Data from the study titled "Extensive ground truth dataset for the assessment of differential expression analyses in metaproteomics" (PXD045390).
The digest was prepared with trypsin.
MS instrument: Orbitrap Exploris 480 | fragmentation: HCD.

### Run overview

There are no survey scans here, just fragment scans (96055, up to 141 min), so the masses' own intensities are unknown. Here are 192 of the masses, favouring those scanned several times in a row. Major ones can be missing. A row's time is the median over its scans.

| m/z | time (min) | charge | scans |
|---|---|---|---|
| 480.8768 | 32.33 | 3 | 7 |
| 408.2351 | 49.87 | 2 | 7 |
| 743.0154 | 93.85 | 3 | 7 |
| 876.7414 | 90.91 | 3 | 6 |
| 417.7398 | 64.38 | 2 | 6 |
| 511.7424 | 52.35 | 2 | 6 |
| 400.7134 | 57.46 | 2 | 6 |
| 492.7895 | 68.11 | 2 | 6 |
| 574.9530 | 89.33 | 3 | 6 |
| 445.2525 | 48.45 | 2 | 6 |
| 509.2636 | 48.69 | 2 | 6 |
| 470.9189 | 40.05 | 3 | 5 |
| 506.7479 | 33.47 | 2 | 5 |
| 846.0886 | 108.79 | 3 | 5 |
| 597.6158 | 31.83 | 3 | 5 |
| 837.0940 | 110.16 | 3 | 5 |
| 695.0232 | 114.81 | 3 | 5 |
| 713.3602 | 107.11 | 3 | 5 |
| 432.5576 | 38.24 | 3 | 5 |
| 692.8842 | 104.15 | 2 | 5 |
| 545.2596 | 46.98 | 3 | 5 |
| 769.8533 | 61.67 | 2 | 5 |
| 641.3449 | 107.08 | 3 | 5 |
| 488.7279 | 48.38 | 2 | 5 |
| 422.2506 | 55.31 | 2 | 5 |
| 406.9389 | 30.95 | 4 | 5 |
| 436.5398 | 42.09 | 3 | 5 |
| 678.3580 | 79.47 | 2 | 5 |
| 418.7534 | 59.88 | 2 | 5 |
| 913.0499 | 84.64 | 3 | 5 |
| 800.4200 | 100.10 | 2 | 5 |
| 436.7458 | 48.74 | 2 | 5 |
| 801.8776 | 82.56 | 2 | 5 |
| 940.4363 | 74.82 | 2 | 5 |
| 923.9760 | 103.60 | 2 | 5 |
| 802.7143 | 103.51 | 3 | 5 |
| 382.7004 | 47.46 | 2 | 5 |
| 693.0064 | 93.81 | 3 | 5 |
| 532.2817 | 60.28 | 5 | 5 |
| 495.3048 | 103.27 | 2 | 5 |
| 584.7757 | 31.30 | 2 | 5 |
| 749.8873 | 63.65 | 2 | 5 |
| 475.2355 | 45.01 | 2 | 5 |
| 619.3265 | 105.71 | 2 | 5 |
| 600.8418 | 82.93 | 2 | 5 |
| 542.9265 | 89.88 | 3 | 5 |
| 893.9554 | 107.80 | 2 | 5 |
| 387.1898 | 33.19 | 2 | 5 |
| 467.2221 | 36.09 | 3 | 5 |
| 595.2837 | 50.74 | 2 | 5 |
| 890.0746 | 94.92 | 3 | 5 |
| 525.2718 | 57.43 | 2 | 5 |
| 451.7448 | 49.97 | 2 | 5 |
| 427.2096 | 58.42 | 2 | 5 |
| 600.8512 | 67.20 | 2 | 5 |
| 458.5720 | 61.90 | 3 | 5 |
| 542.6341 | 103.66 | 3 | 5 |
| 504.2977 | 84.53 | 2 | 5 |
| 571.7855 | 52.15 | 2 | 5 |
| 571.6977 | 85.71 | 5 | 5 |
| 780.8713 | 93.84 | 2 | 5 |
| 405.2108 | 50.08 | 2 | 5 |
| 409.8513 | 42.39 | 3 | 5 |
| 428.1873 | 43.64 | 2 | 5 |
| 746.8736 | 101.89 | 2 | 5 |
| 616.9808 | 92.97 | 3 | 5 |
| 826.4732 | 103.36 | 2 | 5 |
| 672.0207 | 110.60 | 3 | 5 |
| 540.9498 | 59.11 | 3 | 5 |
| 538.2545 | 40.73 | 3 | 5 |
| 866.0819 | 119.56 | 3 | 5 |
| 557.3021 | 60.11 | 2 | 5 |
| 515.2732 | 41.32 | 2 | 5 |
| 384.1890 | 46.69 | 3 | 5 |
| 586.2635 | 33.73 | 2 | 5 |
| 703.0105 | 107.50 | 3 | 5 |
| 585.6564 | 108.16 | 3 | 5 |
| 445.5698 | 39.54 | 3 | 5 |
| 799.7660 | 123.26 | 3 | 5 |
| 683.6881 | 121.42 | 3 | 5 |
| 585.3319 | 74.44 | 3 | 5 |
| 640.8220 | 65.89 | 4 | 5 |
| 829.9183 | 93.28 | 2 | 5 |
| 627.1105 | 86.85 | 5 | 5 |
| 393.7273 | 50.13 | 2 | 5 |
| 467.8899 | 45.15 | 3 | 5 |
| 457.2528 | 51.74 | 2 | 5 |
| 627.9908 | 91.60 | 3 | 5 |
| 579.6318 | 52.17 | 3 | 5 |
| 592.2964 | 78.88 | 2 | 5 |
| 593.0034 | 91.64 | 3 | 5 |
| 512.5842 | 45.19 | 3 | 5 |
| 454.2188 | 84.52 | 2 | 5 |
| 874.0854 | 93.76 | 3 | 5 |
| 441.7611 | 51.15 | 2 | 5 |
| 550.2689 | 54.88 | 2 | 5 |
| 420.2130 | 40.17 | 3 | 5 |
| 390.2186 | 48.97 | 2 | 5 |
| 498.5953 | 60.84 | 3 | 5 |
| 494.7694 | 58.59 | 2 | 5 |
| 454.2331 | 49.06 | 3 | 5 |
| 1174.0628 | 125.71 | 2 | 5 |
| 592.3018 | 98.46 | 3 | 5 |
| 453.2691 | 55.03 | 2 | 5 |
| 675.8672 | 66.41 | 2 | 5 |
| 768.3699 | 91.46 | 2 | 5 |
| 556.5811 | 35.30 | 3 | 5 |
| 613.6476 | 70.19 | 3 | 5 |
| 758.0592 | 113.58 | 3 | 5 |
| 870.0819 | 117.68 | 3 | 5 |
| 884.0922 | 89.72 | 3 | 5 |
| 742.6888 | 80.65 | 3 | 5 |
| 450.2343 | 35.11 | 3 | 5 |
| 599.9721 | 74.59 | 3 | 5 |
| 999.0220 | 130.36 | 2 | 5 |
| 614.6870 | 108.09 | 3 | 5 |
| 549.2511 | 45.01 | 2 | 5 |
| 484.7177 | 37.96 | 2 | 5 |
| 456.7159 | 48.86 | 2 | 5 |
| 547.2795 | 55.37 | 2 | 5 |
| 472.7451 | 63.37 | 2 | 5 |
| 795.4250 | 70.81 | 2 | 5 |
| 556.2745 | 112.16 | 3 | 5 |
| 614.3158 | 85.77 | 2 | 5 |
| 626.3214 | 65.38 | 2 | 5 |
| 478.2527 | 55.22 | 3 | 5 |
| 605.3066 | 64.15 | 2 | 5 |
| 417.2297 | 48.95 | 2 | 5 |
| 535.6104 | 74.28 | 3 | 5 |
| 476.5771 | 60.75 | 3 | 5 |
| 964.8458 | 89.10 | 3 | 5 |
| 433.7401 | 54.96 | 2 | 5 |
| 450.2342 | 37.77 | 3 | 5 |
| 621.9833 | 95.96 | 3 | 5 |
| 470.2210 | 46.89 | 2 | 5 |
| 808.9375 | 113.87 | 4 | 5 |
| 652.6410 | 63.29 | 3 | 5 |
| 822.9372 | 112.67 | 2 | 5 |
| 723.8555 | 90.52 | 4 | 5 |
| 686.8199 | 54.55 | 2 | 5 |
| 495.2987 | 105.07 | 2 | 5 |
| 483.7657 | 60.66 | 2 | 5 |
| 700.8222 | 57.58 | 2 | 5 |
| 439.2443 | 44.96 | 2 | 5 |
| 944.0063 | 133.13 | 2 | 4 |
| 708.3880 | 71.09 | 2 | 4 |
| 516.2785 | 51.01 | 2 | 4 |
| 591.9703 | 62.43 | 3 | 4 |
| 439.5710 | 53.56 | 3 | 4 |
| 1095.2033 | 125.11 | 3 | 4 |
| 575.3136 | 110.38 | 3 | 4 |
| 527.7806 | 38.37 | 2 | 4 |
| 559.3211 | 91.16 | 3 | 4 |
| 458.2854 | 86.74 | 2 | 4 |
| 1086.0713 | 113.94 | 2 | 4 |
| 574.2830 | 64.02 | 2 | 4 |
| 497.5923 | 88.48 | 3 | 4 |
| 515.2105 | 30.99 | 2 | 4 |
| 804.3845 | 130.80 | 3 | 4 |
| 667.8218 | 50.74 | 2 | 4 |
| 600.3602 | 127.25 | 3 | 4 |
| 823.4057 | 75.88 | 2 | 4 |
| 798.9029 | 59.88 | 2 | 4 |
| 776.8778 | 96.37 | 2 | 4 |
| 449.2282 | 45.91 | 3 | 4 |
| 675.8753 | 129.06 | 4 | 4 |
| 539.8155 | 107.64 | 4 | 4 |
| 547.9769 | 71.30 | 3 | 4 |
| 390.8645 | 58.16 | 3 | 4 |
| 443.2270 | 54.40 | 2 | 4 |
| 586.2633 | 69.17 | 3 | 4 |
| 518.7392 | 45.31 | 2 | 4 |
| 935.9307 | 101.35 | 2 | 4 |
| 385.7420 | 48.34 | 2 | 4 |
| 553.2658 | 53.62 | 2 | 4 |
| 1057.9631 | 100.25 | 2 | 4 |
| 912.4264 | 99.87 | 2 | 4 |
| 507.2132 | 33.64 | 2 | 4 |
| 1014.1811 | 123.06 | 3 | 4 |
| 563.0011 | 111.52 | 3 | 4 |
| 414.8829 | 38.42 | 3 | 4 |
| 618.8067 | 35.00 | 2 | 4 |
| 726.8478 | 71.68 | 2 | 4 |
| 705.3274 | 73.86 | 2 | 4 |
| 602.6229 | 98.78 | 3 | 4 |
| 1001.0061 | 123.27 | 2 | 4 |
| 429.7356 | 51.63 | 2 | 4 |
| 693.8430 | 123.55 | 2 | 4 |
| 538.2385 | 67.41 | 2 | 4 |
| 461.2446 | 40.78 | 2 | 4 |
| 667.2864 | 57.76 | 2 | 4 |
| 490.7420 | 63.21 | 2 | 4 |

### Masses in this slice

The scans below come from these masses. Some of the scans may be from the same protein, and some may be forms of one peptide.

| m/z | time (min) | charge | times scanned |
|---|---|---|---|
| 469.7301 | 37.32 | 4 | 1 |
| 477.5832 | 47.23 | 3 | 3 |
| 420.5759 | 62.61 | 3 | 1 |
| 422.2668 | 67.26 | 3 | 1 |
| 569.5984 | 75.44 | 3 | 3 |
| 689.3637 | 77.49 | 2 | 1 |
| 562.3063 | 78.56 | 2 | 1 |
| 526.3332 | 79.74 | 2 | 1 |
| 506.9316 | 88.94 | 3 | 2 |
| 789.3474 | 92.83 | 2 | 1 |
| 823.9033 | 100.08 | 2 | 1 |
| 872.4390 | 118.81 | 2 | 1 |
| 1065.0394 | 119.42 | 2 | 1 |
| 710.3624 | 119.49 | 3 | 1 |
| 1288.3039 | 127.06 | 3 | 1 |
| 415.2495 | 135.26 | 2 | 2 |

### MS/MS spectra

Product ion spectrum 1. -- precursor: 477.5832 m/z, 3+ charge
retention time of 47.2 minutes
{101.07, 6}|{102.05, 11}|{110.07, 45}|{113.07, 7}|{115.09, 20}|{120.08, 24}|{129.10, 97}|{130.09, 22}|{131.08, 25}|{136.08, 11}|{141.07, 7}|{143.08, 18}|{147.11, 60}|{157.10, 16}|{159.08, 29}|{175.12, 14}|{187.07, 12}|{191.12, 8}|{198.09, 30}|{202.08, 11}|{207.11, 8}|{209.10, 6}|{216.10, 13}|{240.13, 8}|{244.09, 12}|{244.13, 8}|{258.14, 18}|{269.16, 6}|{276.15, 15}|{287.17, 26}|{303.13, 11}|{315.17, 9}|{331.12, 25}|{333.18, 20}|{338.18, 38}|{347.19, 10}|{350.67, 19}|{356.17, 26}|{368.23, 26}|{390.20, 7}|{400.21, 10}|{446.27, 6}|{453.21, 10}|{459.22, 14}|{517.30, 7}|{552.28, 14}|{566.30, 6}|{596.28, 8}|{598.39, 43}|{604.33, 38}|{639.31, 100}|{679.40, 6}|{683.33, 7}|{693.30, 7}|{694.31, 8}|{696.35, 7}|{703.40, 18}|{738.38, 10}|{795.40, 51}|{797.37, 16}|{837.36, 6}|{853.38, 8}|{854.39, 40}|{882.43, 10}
First choice: unknown
Part of the spectrum fits: ASGVSVDYR, charge 2, m/z 477.23; its peaks: b2 159.08, y1 175.12, b3 216.10, b4 315.17, y2 338.18, y3 453.21, y4 552.28, y5 639.31, y6 738.38, y7 795.40, y8 882.43

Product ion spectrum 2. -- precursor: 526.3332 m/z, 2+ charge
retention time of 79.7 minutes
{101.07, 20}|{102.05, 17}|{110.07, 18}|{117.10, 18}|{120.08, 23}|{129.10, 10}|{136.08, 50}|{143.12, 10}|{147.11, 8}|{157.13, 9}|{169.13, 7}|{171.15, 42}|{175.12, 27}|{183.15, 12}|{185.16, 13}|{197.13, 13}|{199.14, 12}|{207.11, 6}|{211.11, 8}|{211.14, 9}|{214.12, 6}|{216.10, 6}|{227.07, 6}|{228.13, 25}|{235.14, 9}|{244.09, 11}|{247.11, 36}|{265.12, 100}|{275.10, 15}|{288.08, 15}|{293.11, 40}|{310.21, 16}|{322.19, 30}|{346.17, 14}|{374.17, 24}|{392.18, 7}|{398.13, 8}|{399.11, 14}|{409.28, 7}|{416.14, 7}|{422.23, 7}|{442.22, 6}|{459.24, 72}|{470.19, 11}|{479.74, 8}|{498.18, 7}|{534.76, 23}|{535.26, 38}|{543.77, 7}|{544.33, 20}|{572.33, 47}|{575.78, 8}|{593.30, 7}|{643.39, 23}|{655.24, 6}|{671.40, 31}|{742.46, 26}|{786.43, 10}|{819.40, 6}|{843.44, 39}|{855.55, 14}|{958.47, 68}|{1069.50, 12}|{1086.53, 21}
First choice: VPIVVGAGALR (confidence 90%)
From: Similar to dihydrodipicolinate synthase (RL3247, Q1ME92, Rhizobium johnstonii)
Assignments: {"a2": 169.13, "y1": 175.12, "b2": 197.13, "b3": 310.21, "b4": 409.28, "y6": 544.33, "y7": 643.39, "y8": 742.46, "y9": 855.55}

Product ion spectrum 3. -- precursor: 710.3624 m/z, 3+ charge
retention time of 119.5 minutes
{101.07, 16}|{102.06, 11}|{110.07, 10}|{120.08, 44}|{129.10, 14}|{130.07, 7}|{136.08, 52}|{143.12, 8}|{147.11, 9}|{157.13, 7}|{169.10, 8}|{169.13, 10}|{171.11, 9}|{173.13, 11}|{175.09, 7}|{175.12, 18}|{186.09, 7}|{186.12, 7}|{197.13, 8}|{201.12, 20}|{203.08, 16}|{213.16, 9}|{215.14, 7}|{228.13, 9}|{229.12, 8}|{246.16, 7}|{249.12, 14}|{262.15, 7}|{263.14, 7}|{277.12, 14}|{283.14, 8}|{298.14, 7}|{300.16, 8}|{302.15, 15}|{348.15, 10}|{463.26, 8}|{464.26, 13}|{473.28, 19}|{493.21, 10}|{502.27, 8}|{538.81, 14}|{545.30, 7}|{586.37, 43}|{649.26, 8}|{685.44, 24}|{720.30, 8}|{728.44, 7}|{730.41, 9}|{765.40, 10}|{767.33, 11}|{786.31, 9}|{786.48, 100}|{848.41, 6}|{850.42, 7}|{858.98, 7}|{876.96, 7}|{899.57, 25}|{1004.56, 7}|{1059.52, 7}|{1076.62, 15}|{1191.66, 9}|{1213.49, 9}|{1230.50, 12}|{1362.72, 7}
First choice: EFAYAGQYDNAITVLNLAR (confidence 99%)
From: Conserved hypothetical exported protein (RL3508, Q1MDI1, Rhizobium johnstonii)
Assignments: {"immonium Q": 101.07, "a1": 102.06, "immonium F": 120.08, "immonium Y": 136.08, "internal TV-CO": 173.13, "y1": 175.12, "internal GQ": 186.09, "internal IT-H2O": 197.13, "internal TV": 201.12, "internal VL": 213.16, "internal IT": 215.14, "internal LN": 228.13, "y2": 246.16, "a2": 249.12, "b2": 277.12, "b3": 348.15, "y4": 473.28, "b4-H2O": 493.21, "y5": 586.37, "y6": 685.44, "y14-H2O 2+": 765.40, "b7": 767.33, "y7": 786.48, "y8": 899.57, "b11-NH3": 1213.49, "b11": 1230.50, "y12": 1362.72}

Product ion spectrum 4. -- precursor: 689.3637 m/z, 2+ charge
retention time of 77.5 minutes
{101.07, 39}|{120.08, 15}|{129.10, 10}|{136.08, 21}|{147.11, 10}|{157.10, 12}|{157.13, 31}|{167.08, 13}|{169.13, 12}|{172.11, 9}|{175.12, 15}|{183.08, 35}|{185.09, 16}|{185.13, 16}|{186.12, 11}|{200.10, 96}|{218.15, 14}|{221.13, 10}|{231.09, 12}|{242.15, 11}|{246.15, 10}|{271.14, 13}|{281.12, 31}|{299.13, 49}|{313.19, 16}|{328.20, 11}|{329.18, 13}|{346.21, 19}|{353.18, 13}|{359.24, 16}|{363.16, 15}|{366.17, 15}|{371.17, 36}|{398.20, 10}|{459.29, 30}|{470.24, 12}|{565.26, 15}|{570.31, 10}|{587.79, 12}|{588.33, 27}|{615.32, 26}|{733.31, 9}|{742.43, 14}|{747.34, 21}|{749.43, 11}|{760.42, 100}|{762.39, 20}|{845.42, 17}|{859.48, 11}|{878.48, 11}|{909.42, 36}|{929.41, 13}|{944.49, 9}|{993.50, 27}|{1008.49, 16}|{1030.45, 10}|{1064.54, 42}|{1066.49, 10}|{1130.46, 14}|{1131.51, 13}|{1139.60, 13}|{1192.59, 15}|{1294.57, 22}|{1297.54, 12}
First choice: ALQADENYILAR selected as M+1 (confidence 99%)
From: Conserved hypothetical exported protein (RL3508, Q1MDI1, Rhizobium johnstonii)
Assignments: {"immonium Q": 101.07, "immonium Y": 136.08, "a2": 157.13, "y1": 175.12, "b2": 185.13, "y2": 246.15, "b3": 313.19, "y3": 359.24, "y10-H2O 2+": 587.79, "y6": 749.43, "y7": 878.48, "y8": 993.50, "y9": 1064.54, "y10": 1192.59}

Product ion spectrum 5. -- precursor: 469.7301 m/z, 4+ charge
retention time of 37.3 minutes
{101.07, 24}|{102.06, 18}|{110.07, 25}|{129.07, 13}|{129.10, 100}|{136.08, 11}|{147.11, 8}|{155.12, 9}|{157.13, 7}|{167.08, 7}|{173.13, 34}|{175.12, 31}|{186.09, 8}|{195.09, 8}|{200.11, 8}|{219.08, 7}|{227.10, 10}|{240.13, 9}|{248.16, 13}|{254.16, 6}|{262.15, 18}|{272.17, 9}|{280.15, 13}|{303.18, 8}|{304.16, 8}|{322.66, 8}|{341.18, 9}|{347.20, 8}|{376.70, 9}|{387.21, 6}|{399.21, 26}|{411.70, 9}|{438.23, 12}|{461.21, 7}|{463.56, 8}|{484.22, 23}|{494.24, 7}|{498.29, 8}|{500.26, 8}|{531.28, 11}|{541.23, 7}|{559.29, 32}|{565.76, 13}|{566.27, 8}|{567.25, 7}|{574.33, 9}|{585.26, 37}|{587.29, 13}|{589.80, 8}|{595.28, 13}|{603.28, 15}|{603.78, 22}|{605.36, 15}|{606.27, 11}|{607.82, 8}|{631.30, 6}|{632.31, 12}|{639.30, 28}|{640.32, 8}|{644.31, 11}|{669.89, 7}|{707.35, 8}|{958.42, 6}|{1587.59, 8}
First choice: not identified

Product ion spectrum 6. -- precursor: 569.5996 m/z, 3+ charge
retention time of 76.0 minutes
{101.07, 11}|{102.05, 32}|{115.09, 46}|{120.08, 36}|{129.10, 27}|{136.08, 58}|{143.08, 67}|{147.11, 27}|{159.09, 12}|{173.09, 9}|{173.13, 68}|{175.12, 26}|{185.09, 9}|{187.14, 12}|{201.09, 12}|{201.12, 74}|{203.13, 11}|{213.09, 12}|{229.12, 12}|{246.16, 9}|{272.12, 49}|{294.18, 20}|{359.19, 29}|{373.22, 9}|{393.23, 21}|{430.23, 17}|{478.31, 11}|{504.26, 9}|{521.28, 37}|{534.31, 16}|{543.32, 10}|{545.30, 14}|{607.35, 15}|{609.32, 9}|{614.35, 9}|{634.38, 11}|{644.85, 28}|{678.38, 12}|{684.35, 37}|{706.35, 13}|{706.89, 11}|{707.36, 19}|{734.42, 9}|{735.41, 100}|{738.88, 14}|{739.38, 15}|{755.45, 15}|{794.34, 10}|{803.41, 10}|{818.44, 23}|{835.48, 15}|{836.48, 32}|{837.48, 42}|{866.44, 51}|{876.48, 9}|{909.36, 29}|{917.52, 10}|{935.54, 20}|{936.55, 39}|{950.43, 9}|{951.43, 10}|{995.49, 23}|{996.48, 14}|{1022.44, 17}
First choice: KSSFNDDDLYQFAR selected as M+1 (confidence 99%)
From: Conserved hypothetical exported protein (RL3508, Q1MDI1, Rhizobium johnstonii)
Assignments: {"immonium Q": 101.07, "immonium F": 120.08, "immonium Y": 136.08, "b3-H2O 2+": 143.08, "y1": 175.12, "y2": 246.16, "y3": 393.23, "y4-NH3": 504.26, "y4": 521.28, "y5": 684.35, "b8": 909.36, "b9": 1022.44}

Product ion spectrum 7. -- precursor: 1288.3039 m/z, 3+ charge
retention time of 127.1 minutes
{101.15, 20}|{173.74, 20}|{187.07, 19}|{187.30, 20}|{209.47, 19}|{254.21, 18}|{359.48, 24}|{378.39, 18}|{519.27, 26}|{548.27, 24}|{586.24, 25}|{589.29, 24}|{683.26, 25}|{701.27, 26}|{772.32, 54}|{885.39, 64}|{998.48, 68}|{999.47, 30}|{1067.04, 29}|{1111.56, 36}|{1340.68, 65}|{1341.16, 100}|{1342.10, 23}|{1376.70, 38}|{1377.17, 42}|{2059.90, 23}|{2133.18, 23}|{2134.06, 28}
First choice: DAEAAGADALLLAPVSYTPLTQDEAYEHFLAVTEAAK selected as M+1 (confidence 80%) / DAEAAGADALLLAPVSYTPLTQ(deam)DEAYEHFLAVTEAAK (confidence 10%)
The extra dalton could be deamidation or an isotope peak.
From: Similar to dihydrodipicolinate synthase (RL3247, Q1ME92, Rhizobium johnstonii)
Assignments (best match): {"b2": 187.07, "y5": 519.27, "internal PVSYT": 548.27, "b7": 586.24, "b8-H2O": 683.26, "b8": 701.27, "b9": 772.32, "b10": 885.39, "b11": 998.48, "y19 2+": 1067.04, "b12": 1111.56, "y24 2+": 1340.68}

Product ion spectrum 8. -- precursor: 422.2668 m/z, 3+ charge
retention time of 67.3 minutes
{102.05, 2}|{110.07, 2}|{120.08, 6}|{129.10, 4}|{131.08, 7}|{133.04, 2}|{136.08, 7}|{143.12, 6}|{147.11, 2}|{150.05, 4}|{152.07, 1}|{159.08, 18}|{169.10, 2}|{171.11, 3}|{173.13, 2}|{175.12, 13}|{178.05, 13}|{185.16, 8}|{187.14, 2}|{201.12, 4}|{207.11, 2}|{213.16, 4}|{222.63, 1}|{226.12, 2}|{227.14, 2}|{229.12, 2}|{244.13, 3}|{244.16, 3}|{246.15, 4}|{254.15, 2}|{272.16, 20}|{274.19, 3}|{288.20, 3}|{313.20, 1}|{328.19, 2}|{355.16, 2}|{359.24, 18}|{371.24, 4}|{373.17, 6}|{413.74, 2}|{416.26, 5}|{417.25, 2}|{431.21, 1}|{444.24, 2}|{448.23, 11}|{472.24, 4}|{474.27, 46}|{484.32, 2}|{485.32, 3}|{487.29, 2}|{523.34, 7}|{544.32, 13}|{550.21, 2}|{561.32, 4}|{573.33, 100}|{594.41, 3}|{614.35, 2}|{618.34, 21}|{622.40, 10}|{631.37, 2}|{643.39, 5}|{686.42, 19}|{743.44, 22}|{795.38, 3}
Relative to scan 2, this peptide measures about 213.13 Da heavier. The peaks in common include scan 2's y1, y6 and y7. Moved by the same mass: that scan's b3 to 523.34 (b5 here), b4 to 622.40 (b6 here).
First choice: GRVPIVVGAGALR (confidence 99%)
From: Similar to dihydrodipicolinate synthase (RL3247, Q1ME92, Rhizobium johnstonii)
Assignments: {"y1": 175.12, "y2": 288.20, "b3": 313.20, "y3": 359.24, "y4": 416.26, "y5": 487.29, "b5": 523.34, "y6": 544.32, "a6": 594.41, "b6": 622.40, "y7": 643.39}
Probably mixed in: TGIVDLAR, charge 2, m/z 422.75; its peaks: b2 159.08, y2 246.15, b3 272.16, y4 474.27, y5 573.33, y6 686.42, y7 743.44

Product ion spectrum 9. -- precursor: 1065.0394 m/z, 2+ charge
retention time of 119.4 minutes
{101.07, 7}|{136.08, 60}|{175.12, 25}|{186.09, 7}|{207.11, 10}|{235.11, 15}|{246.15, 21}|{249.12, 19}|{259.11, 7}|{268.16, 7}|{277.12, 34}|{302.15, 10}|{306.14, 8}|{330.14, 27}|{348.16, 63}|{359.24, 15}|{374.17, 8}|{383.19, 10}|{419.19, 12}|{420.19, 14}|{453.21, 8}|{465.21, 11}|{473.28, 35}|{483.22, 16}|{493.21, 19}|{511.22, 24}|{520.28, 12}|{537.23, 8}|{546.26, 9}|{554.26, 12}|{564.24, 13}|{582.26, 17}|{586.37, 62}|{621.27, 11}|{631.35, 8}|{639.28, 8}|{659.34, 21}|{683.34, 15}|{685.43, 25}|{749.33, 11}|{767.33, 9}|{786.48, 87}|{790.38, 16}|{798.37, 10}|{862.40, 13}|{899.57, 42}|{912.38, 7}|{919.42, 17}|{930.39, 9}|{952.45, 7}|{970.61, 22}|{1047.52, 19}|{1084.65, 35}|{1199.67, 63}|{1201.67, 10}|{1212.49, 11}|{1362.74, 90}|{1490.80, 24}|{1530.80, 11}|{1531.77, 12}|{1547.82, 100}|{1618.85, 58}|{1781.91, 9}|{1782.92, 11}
The same neutral mass as scan 3, in a different charge state and at about the same time. The peaks in common include that scan's y1, y2, y4, y5, y6, y7, y8 and y12.
First choice: EFAYAGQYDNAITVLNLAR (confidence 99%)
From: Conserved hypothetical exported protein (RL3508, Q1MDI1, Rhizobium johnstonii)
Assignments: {"immonium Q": 101.07, "immonium Y": 136.08, "y1": 175.12, "internal GQ": 186.09, "internal AY-CO": 207.11, "internal AY": 235.11, "y2": 246.15, "a2": 249.12, "b2-H2O": 259.11, "b2": 277.12, "internal AYA": 306.14, "b3-H2O": 330.14, "b3": 348.16, "y3": 359.24, "internal YAGQ": 420.19, "internal FAYA": 453.21, "y4": 473.28, "a4": 483.22, "b4-H2O": 493.21, "b4": 511.22, "a5": 554.26, "b5-H2O": 564.24, "b5": 582.26, "y5": 586.37, "b6-H2O": 621.27, "b6": 639.28, "y6": 685.43, "b7-H2O": 749.33, "b7": 767.33, "y7": 786.48, "y8": 899.57, "b8-H2O": 912.38, "b8": 930.39, "y9": 970.61, "y10": 1084.65, "y11": 1199.67, "b11-H2O": 1212.49, "y12": 1362.74, "y13": 1490.80, "y14-NH3": 1530.80, "y14": 1547.82, "y15": 1618.85, "y16": 1781.91, "y16 isotope": 1782.92}

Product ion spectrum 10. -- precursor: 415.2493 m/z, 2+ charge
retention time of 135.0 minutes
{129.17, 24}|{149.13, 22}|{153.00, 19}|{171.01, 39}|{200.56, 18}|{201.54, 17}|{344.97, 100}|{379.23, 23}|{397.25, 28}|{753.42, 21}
First choice: IFTAIHK (confidence 60%)
From: Uncharacterized protein (GAN93_25085, A0A7J5JAH7, Bacteroides thetaiotaomicron), if the peptide is right
Assignments: {"y3": 397.25}

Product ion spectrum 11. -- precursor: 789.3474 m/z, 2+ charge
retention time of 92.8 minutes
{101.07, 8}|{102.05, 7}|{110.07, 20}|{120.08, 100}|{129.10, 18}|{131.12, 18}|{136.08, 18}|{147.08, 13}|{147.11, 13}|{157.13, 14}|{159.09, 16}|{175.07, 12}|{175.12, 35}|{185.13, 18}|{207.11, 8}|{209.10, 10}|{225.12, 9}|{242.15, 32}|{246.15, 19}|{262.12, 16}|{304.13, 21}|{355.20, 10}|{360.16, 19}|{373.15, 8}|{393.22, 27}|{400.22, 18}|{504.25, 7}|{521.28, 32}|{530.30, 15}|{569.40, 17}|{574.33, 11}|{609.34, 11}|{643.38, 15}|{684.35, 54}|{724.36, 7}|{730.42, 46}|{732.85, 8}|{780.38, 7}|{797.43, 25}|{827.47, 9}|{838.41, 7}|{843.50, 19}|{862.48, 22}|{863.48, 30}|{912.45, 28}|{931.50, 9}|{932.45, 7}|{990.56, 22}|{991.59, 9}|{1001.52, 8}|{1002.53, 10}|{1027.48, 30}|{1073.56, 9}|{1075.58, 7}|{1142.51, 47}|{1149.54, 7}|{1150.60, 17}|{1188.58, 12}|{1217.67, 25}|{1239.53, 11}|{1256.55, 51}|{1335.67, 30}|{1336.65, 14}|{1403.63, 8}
First choice: SSFNDDDLYQFAR (confidence 99%)
From: Conserved hypothetical exported protein (RL3508, Q1MDI1, Rhizobium johnstonii)
Assignments: {"immonium Q": 101.07, "immonium F": 120.08, "immonium Y": 136.08, "a2": 147.08, "b2": 175.07, "y1": 175.12, "y2": 246.15, "internal FN": 262.12, "b3-H2O": 304.13, "y3": 393.22, "y4-NH3": 504.25, "y4": 521.28, "y5": 684.35, "y6": 797.43, "y7": 912.45, "y8": 1027.48, "y9": 1142.51, "y10-NH3": 1239.53, "y10": 1256.55}
Probably mixed in: IGEQC(cam)FIGVNATLR, charge 2, m/z 789.41; its peaks: y5 574.33, y7 730.42, y8 843.50, y9 990.56, y10 1150.60

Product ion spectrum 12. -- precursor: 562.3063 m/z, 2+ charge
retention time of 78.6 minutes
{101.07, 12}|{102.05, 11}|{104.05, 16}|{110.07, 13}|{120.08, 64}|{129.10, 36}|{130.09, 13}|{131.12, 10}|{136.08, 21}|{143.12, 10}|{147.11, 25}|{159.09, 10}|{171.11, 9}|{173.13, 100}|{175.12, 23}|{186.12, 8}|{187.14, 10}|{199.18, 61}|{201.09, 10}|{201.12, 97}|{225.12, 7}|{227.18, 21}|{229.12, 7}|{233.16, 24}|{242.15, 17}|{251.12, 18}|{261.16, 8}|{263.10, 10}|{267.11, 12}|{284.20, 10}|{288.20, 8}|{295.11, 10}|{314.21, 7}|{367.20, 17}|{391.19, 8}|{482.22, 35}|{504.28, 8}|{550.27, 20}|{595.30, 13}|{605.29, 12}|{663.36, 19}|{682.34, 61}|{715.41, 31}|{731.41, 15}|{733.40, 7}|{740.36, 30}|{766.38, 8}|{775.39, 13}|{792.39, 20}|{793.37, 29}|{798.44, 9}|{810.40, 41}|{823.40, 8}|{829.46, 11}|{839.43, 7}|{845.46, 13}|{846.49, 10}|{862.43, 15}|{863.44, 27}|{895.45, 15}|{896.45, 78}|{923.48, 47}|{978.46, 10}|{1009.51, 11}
First choice: SLLQSLN(deam)GYK (confidence 99%)
From: Conserved hypothetical exported protein (RL3508, Q1MDI1, Rhizobium johnstonii)
Assignments: {"immonium Q": 101.07, "y1-H2O": 129.10, "y1-NH3": 130.09, "immonium Y": 136.08, "y1": 147.11, "a2": 173.13, "b2": 201.12, "b3": 314.21, "y3": 367.20, "y4": 482.22, "y5": 595.30, "y6": 682.34, "y7-H2O": 792.39, "y7-NH3": 793.37, "y7": 810.40, "y8": 923.48}

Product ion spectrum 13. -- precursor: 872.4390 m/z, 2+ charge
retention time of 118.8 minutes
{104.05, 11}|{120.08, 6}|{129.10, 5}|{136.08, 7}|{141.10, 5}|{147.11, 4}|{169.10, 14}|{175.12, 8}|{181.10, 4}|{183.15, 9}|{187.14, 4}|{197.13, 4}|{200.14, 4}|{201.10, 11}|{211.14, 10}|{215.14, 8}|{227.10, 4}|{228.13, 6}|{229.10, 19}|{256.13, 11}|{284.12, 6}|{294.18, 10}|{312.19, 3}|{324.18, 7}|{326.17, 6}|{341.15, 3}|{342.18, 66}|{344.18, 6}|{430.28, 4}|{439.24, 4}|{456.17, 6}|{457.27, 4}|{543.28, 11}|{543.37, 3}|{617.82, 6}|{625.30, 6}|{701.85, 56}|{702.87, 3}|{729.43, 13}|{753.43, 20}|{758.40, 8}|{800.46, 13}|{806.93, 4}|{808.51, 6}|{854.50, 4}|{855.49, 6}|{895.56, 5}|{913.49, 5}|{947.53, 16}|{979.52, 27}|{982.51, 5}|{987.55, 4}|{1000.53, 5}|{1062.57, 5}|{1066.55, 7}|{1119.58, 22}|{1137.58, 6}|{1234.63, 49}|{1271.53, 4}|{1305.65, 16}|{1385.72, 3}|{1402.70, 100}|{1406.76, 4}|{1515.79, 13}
First choice: MPLPADGDFAGELAALR (confidence 99%)
From: Similar to dihydrodipicolinate synthase (RL3247, Q1ME92, Rhizobium johnstonii)
Assignments: {"immonium M": 104.05, "immonium F": 120.08, "internal PA-CO": 141.10, "internal PA": 169.10, "y1": 175.12, "internal PL-CO": 183.15, "a2": 201.10, "internal PL": 211.14, "b2": 229.10, "internal PAD": 284.12, "b3-H2O": 324.18, "internal PADG": 341.15, "b3": 342.18, "y4": 430.28, "b4": 439.24, "y5": 543.37, "y12 2+": 617.82, "b6": 625.30, "y14 2+": 701.85, "y7": 729.43, "y15 2+": 758.40, "y8": 800.46, "y16 2+": 806.93, "y9": 947.53, "y10": 1062.57, "y11": 1119.58, "y12": 1234.63, "y13": 1305.65, "y14": 1402.70, "y15": 1515.79}

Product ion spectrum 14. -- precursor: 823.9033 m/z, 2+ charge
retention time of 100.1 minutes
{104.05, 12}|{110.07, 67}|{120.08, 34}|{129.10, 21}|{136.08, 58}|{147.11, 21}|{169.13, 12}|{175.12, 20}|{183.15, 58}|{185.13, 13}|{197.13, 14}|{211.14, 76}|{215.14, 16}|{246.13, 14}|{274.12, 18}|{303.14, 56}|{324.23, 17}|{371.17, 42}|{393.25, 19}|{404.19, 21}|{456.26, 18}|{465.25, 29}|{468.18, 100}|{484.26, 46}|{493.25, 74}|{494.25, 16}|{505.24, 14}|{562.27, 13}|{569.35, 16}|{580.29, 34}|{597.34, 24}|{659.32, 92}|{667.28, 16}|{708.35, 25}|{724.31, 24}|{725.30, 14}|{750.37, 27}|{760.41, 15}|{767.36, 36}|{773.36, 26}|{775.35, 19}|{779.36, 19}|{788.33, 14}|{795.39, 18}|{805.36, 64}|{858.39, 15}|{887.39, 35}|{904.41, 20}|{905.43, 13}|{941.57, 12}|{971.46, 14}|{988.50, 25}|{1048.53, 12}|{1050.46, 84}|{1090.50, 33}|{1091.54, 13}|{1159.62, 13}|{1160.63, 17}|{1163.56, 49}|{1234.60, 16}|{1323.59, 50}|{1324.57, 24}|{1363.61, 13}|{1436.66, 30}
First choice: LPLC(cam)IYNNPGTTHF (confidence 99%)
From: Similar to dihydrodipicolinate synthase (RL3247, Q1ME92, Rhizobium johnstonii)
Assignments: {"immonium H": 110.07, "immonium F": 120.08, "immonium Y": 136.08, "a2": 183.15, "b2": 211.14, "internal LC(cam)-CO": 246.13, "internal LC(cam)": 274.12, "y2": 303.14, "b3": 324.23, "internal PLC(cam)": 371.17, "y3": 404.19, "a4": 456.26, "b4": 484.26, "y4": 505.24, "y5": 562.27, "a5": 569.35, "b5": 597.34, "y6": 659.32, "b6": 760.41, "y13 2+": 767.36, "y7": 773.36, "y8": 887.39, "b8-NH3": 971.46, "b8": 988.50, "y9": 1050.46, "y10": 1163.56, "y11": 1323.59, "y12": 1436.66}

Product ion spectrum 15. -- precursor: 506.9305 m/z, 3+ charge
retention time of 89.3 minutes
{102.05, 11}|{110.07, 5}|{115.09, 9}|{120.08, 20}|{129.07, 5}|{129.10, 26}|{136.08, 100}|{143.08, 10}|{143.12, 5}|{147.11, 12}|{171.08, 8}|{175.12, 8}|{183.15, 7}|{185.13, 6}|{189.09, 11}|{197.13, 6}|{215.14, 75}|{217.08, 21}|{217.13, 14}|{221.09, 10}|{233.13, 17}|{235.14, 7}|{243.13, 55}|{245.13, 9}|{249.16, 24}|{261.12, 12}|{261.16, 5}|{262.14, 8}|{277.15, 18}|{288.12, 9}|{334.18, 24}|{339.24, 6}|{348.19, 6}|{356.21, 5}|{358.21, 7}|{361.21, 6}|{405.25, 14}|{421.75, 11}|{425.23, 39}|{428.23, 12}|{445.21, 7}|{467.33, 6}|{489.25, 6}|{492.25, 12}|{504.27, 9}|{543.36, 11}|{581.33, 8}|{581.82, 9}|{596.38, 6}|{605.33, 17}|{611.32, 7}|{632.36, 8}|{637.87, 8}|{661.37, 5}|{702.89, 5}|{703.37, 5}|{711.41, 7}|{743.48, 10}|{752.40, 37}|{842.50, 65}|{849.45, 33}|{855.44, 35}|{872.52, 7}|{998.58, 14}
First choice: not identified
Part of the spectrum fits: YPFLMVDK, charge 2, m/z 506.76; its peaks: y1 147.11, b2 261.12, y2 262.14, y3 361.21, y4 492.25, y5 605.33, y6 752.40, y7 849.45

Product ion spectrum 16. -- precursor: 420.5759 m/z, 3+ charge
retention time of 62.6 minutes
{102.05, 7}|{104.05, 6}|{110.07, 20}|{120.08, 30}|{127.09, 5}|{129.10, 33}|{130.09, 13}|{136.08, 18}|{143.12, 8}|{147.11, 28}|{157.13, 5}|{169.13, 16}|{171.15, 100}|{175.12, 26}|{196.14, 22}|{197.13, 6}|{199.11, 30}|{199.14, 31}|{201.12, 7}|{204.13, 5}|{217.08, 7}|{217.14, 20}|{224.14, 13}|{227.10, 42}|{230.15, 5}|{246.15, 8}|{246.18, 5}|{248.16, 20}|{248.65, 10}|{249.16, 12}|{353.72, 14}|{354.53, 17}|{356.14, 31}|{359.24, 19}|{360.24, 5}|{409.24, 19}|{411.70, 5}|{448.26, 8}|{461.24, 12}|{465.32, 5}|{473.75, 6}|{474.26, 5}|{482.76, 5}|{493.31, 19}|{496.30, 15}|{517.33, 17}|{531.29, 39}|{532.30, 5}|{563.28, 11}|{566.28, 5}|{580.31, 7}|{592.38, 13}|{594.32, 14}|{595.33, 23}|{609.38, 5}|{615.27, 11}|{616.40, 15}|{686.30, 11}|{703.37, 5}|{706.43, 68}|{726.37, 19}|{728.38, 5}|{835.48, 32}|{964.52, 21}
First choice: VVPEEPLHLAR (confidence 99%)
From: Conserved hypothetical exported protein (pRL120365, Q1M495, Rhizobium johnstonii)
Assignments: {"immonium E": 102.05, "immonium H": 110.07, "internal VP-CO": 169.13, "a2": 171.15, "y1": 175.12, "internal VP": 197.13, "internal PE-CO": 199.11, "b2": 199.14, "internal PE": 227.10, "y2": 246.15, "y4 2+": 248.65, "y6 2+": 353.72, "y9 3+": 354.53, "internal PEE": 356.14, "y3": 359.24, "y7-H2O 2+": 409.24, "y8-H2O 2+": 473.75, "y8 2+": 482.76, "y4": 496.30, "y9 2+": 531.29, "internal PEEPL": 566.28, "y5": 609.38, "y6": 706.43, "y7": 835.48, "y8": 964.52}

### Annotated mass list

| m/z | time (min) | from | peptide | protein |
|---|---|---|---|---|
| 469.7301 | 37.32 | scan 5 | unlabelled | - |
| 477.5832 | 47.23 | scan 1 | unlabelled | - |
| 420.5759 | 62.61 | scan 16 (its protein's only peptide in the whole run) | VVPEEPLHLAR | Conserved hypothetical exported protein (Q1M495) (rests on one peptide) |
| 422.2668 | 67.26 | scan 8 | GRVPIVVGAGALR | Similar to dihydrodipicolinate synthase (Q1ME92) |
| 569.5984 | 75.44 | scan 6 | KSSFNDDDLYQFAR selected as M+1 | Conserved hypothetical exported protein (Q1MDI1) |
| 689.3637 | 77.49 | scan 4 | ALQADENYILAR selected as M+1 | Conserved hypothetical exported protein (Q1MDI1) |
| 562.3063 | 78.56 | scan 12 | SLLQSLN(deam)GYK | Conserved hypothetical exported protein (Q1MDI1) |
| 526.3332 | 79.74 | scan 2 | VPIVVGAGALR | Similar to dihydrodipicolinate synthase (Q1ME92) |
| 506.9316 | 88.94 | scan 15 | unlabelled | - |
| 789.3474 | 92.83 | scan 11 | SSFNDDDLYQFAR | Conserved hypothetical exported protein (Q1MDI1) |
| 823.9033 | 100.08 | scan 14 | LPLC(cam)IYNNPGTTHF | Similar to dihydrodipicolinate synthase (Q1ME92) |
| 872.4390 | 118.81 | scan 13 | MPLPADGDFAGELAALR | Similar to dihydrodipicolinate synthase (Q1ME92) |
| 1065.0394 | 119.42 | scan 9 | EFAYAGQYDNAITVLNLAR | Conserved hypothetical exported protein (Q1MDI1) |
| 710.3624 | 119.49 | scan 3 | EFAYAGQYDNAITVLNLAR | Conserved hypothetical exported protein (Q1MDI1) |
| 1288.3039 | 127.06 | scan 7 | DAEAAGADALLLAPVSYTPLTQDEAYEHFLAVTEAAK selected as M+1 (uncertain) | Similar to dihydrodipicolinate synthase (Q1ME92) |
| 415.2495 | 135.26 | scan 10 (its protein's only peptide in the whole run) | IFTAIHK (uncertain) | Uncharacterized protein (A0A7J5JAH7), if the peptide is right (rests on one peptide) |

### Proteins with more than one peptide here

- Scans 2, 7, 8, 13 and 14: 5 peptides of Similar to dihydrodipicolinate synthase (RL3247, Q1ME92, Rhizobium johnstonii). These scans cover residues 74-86, 96-146 and 167-183 of its 308 residues.
- Scans 3, 4, 6, 9, 11 and 12: 5 peptides of Conserved hypothetical exported protein (RL3508, Q1MDI1, Rhizobium johnstonii). These scans cover residues 65-97, 128-139 and 175-184 of its 186 residues.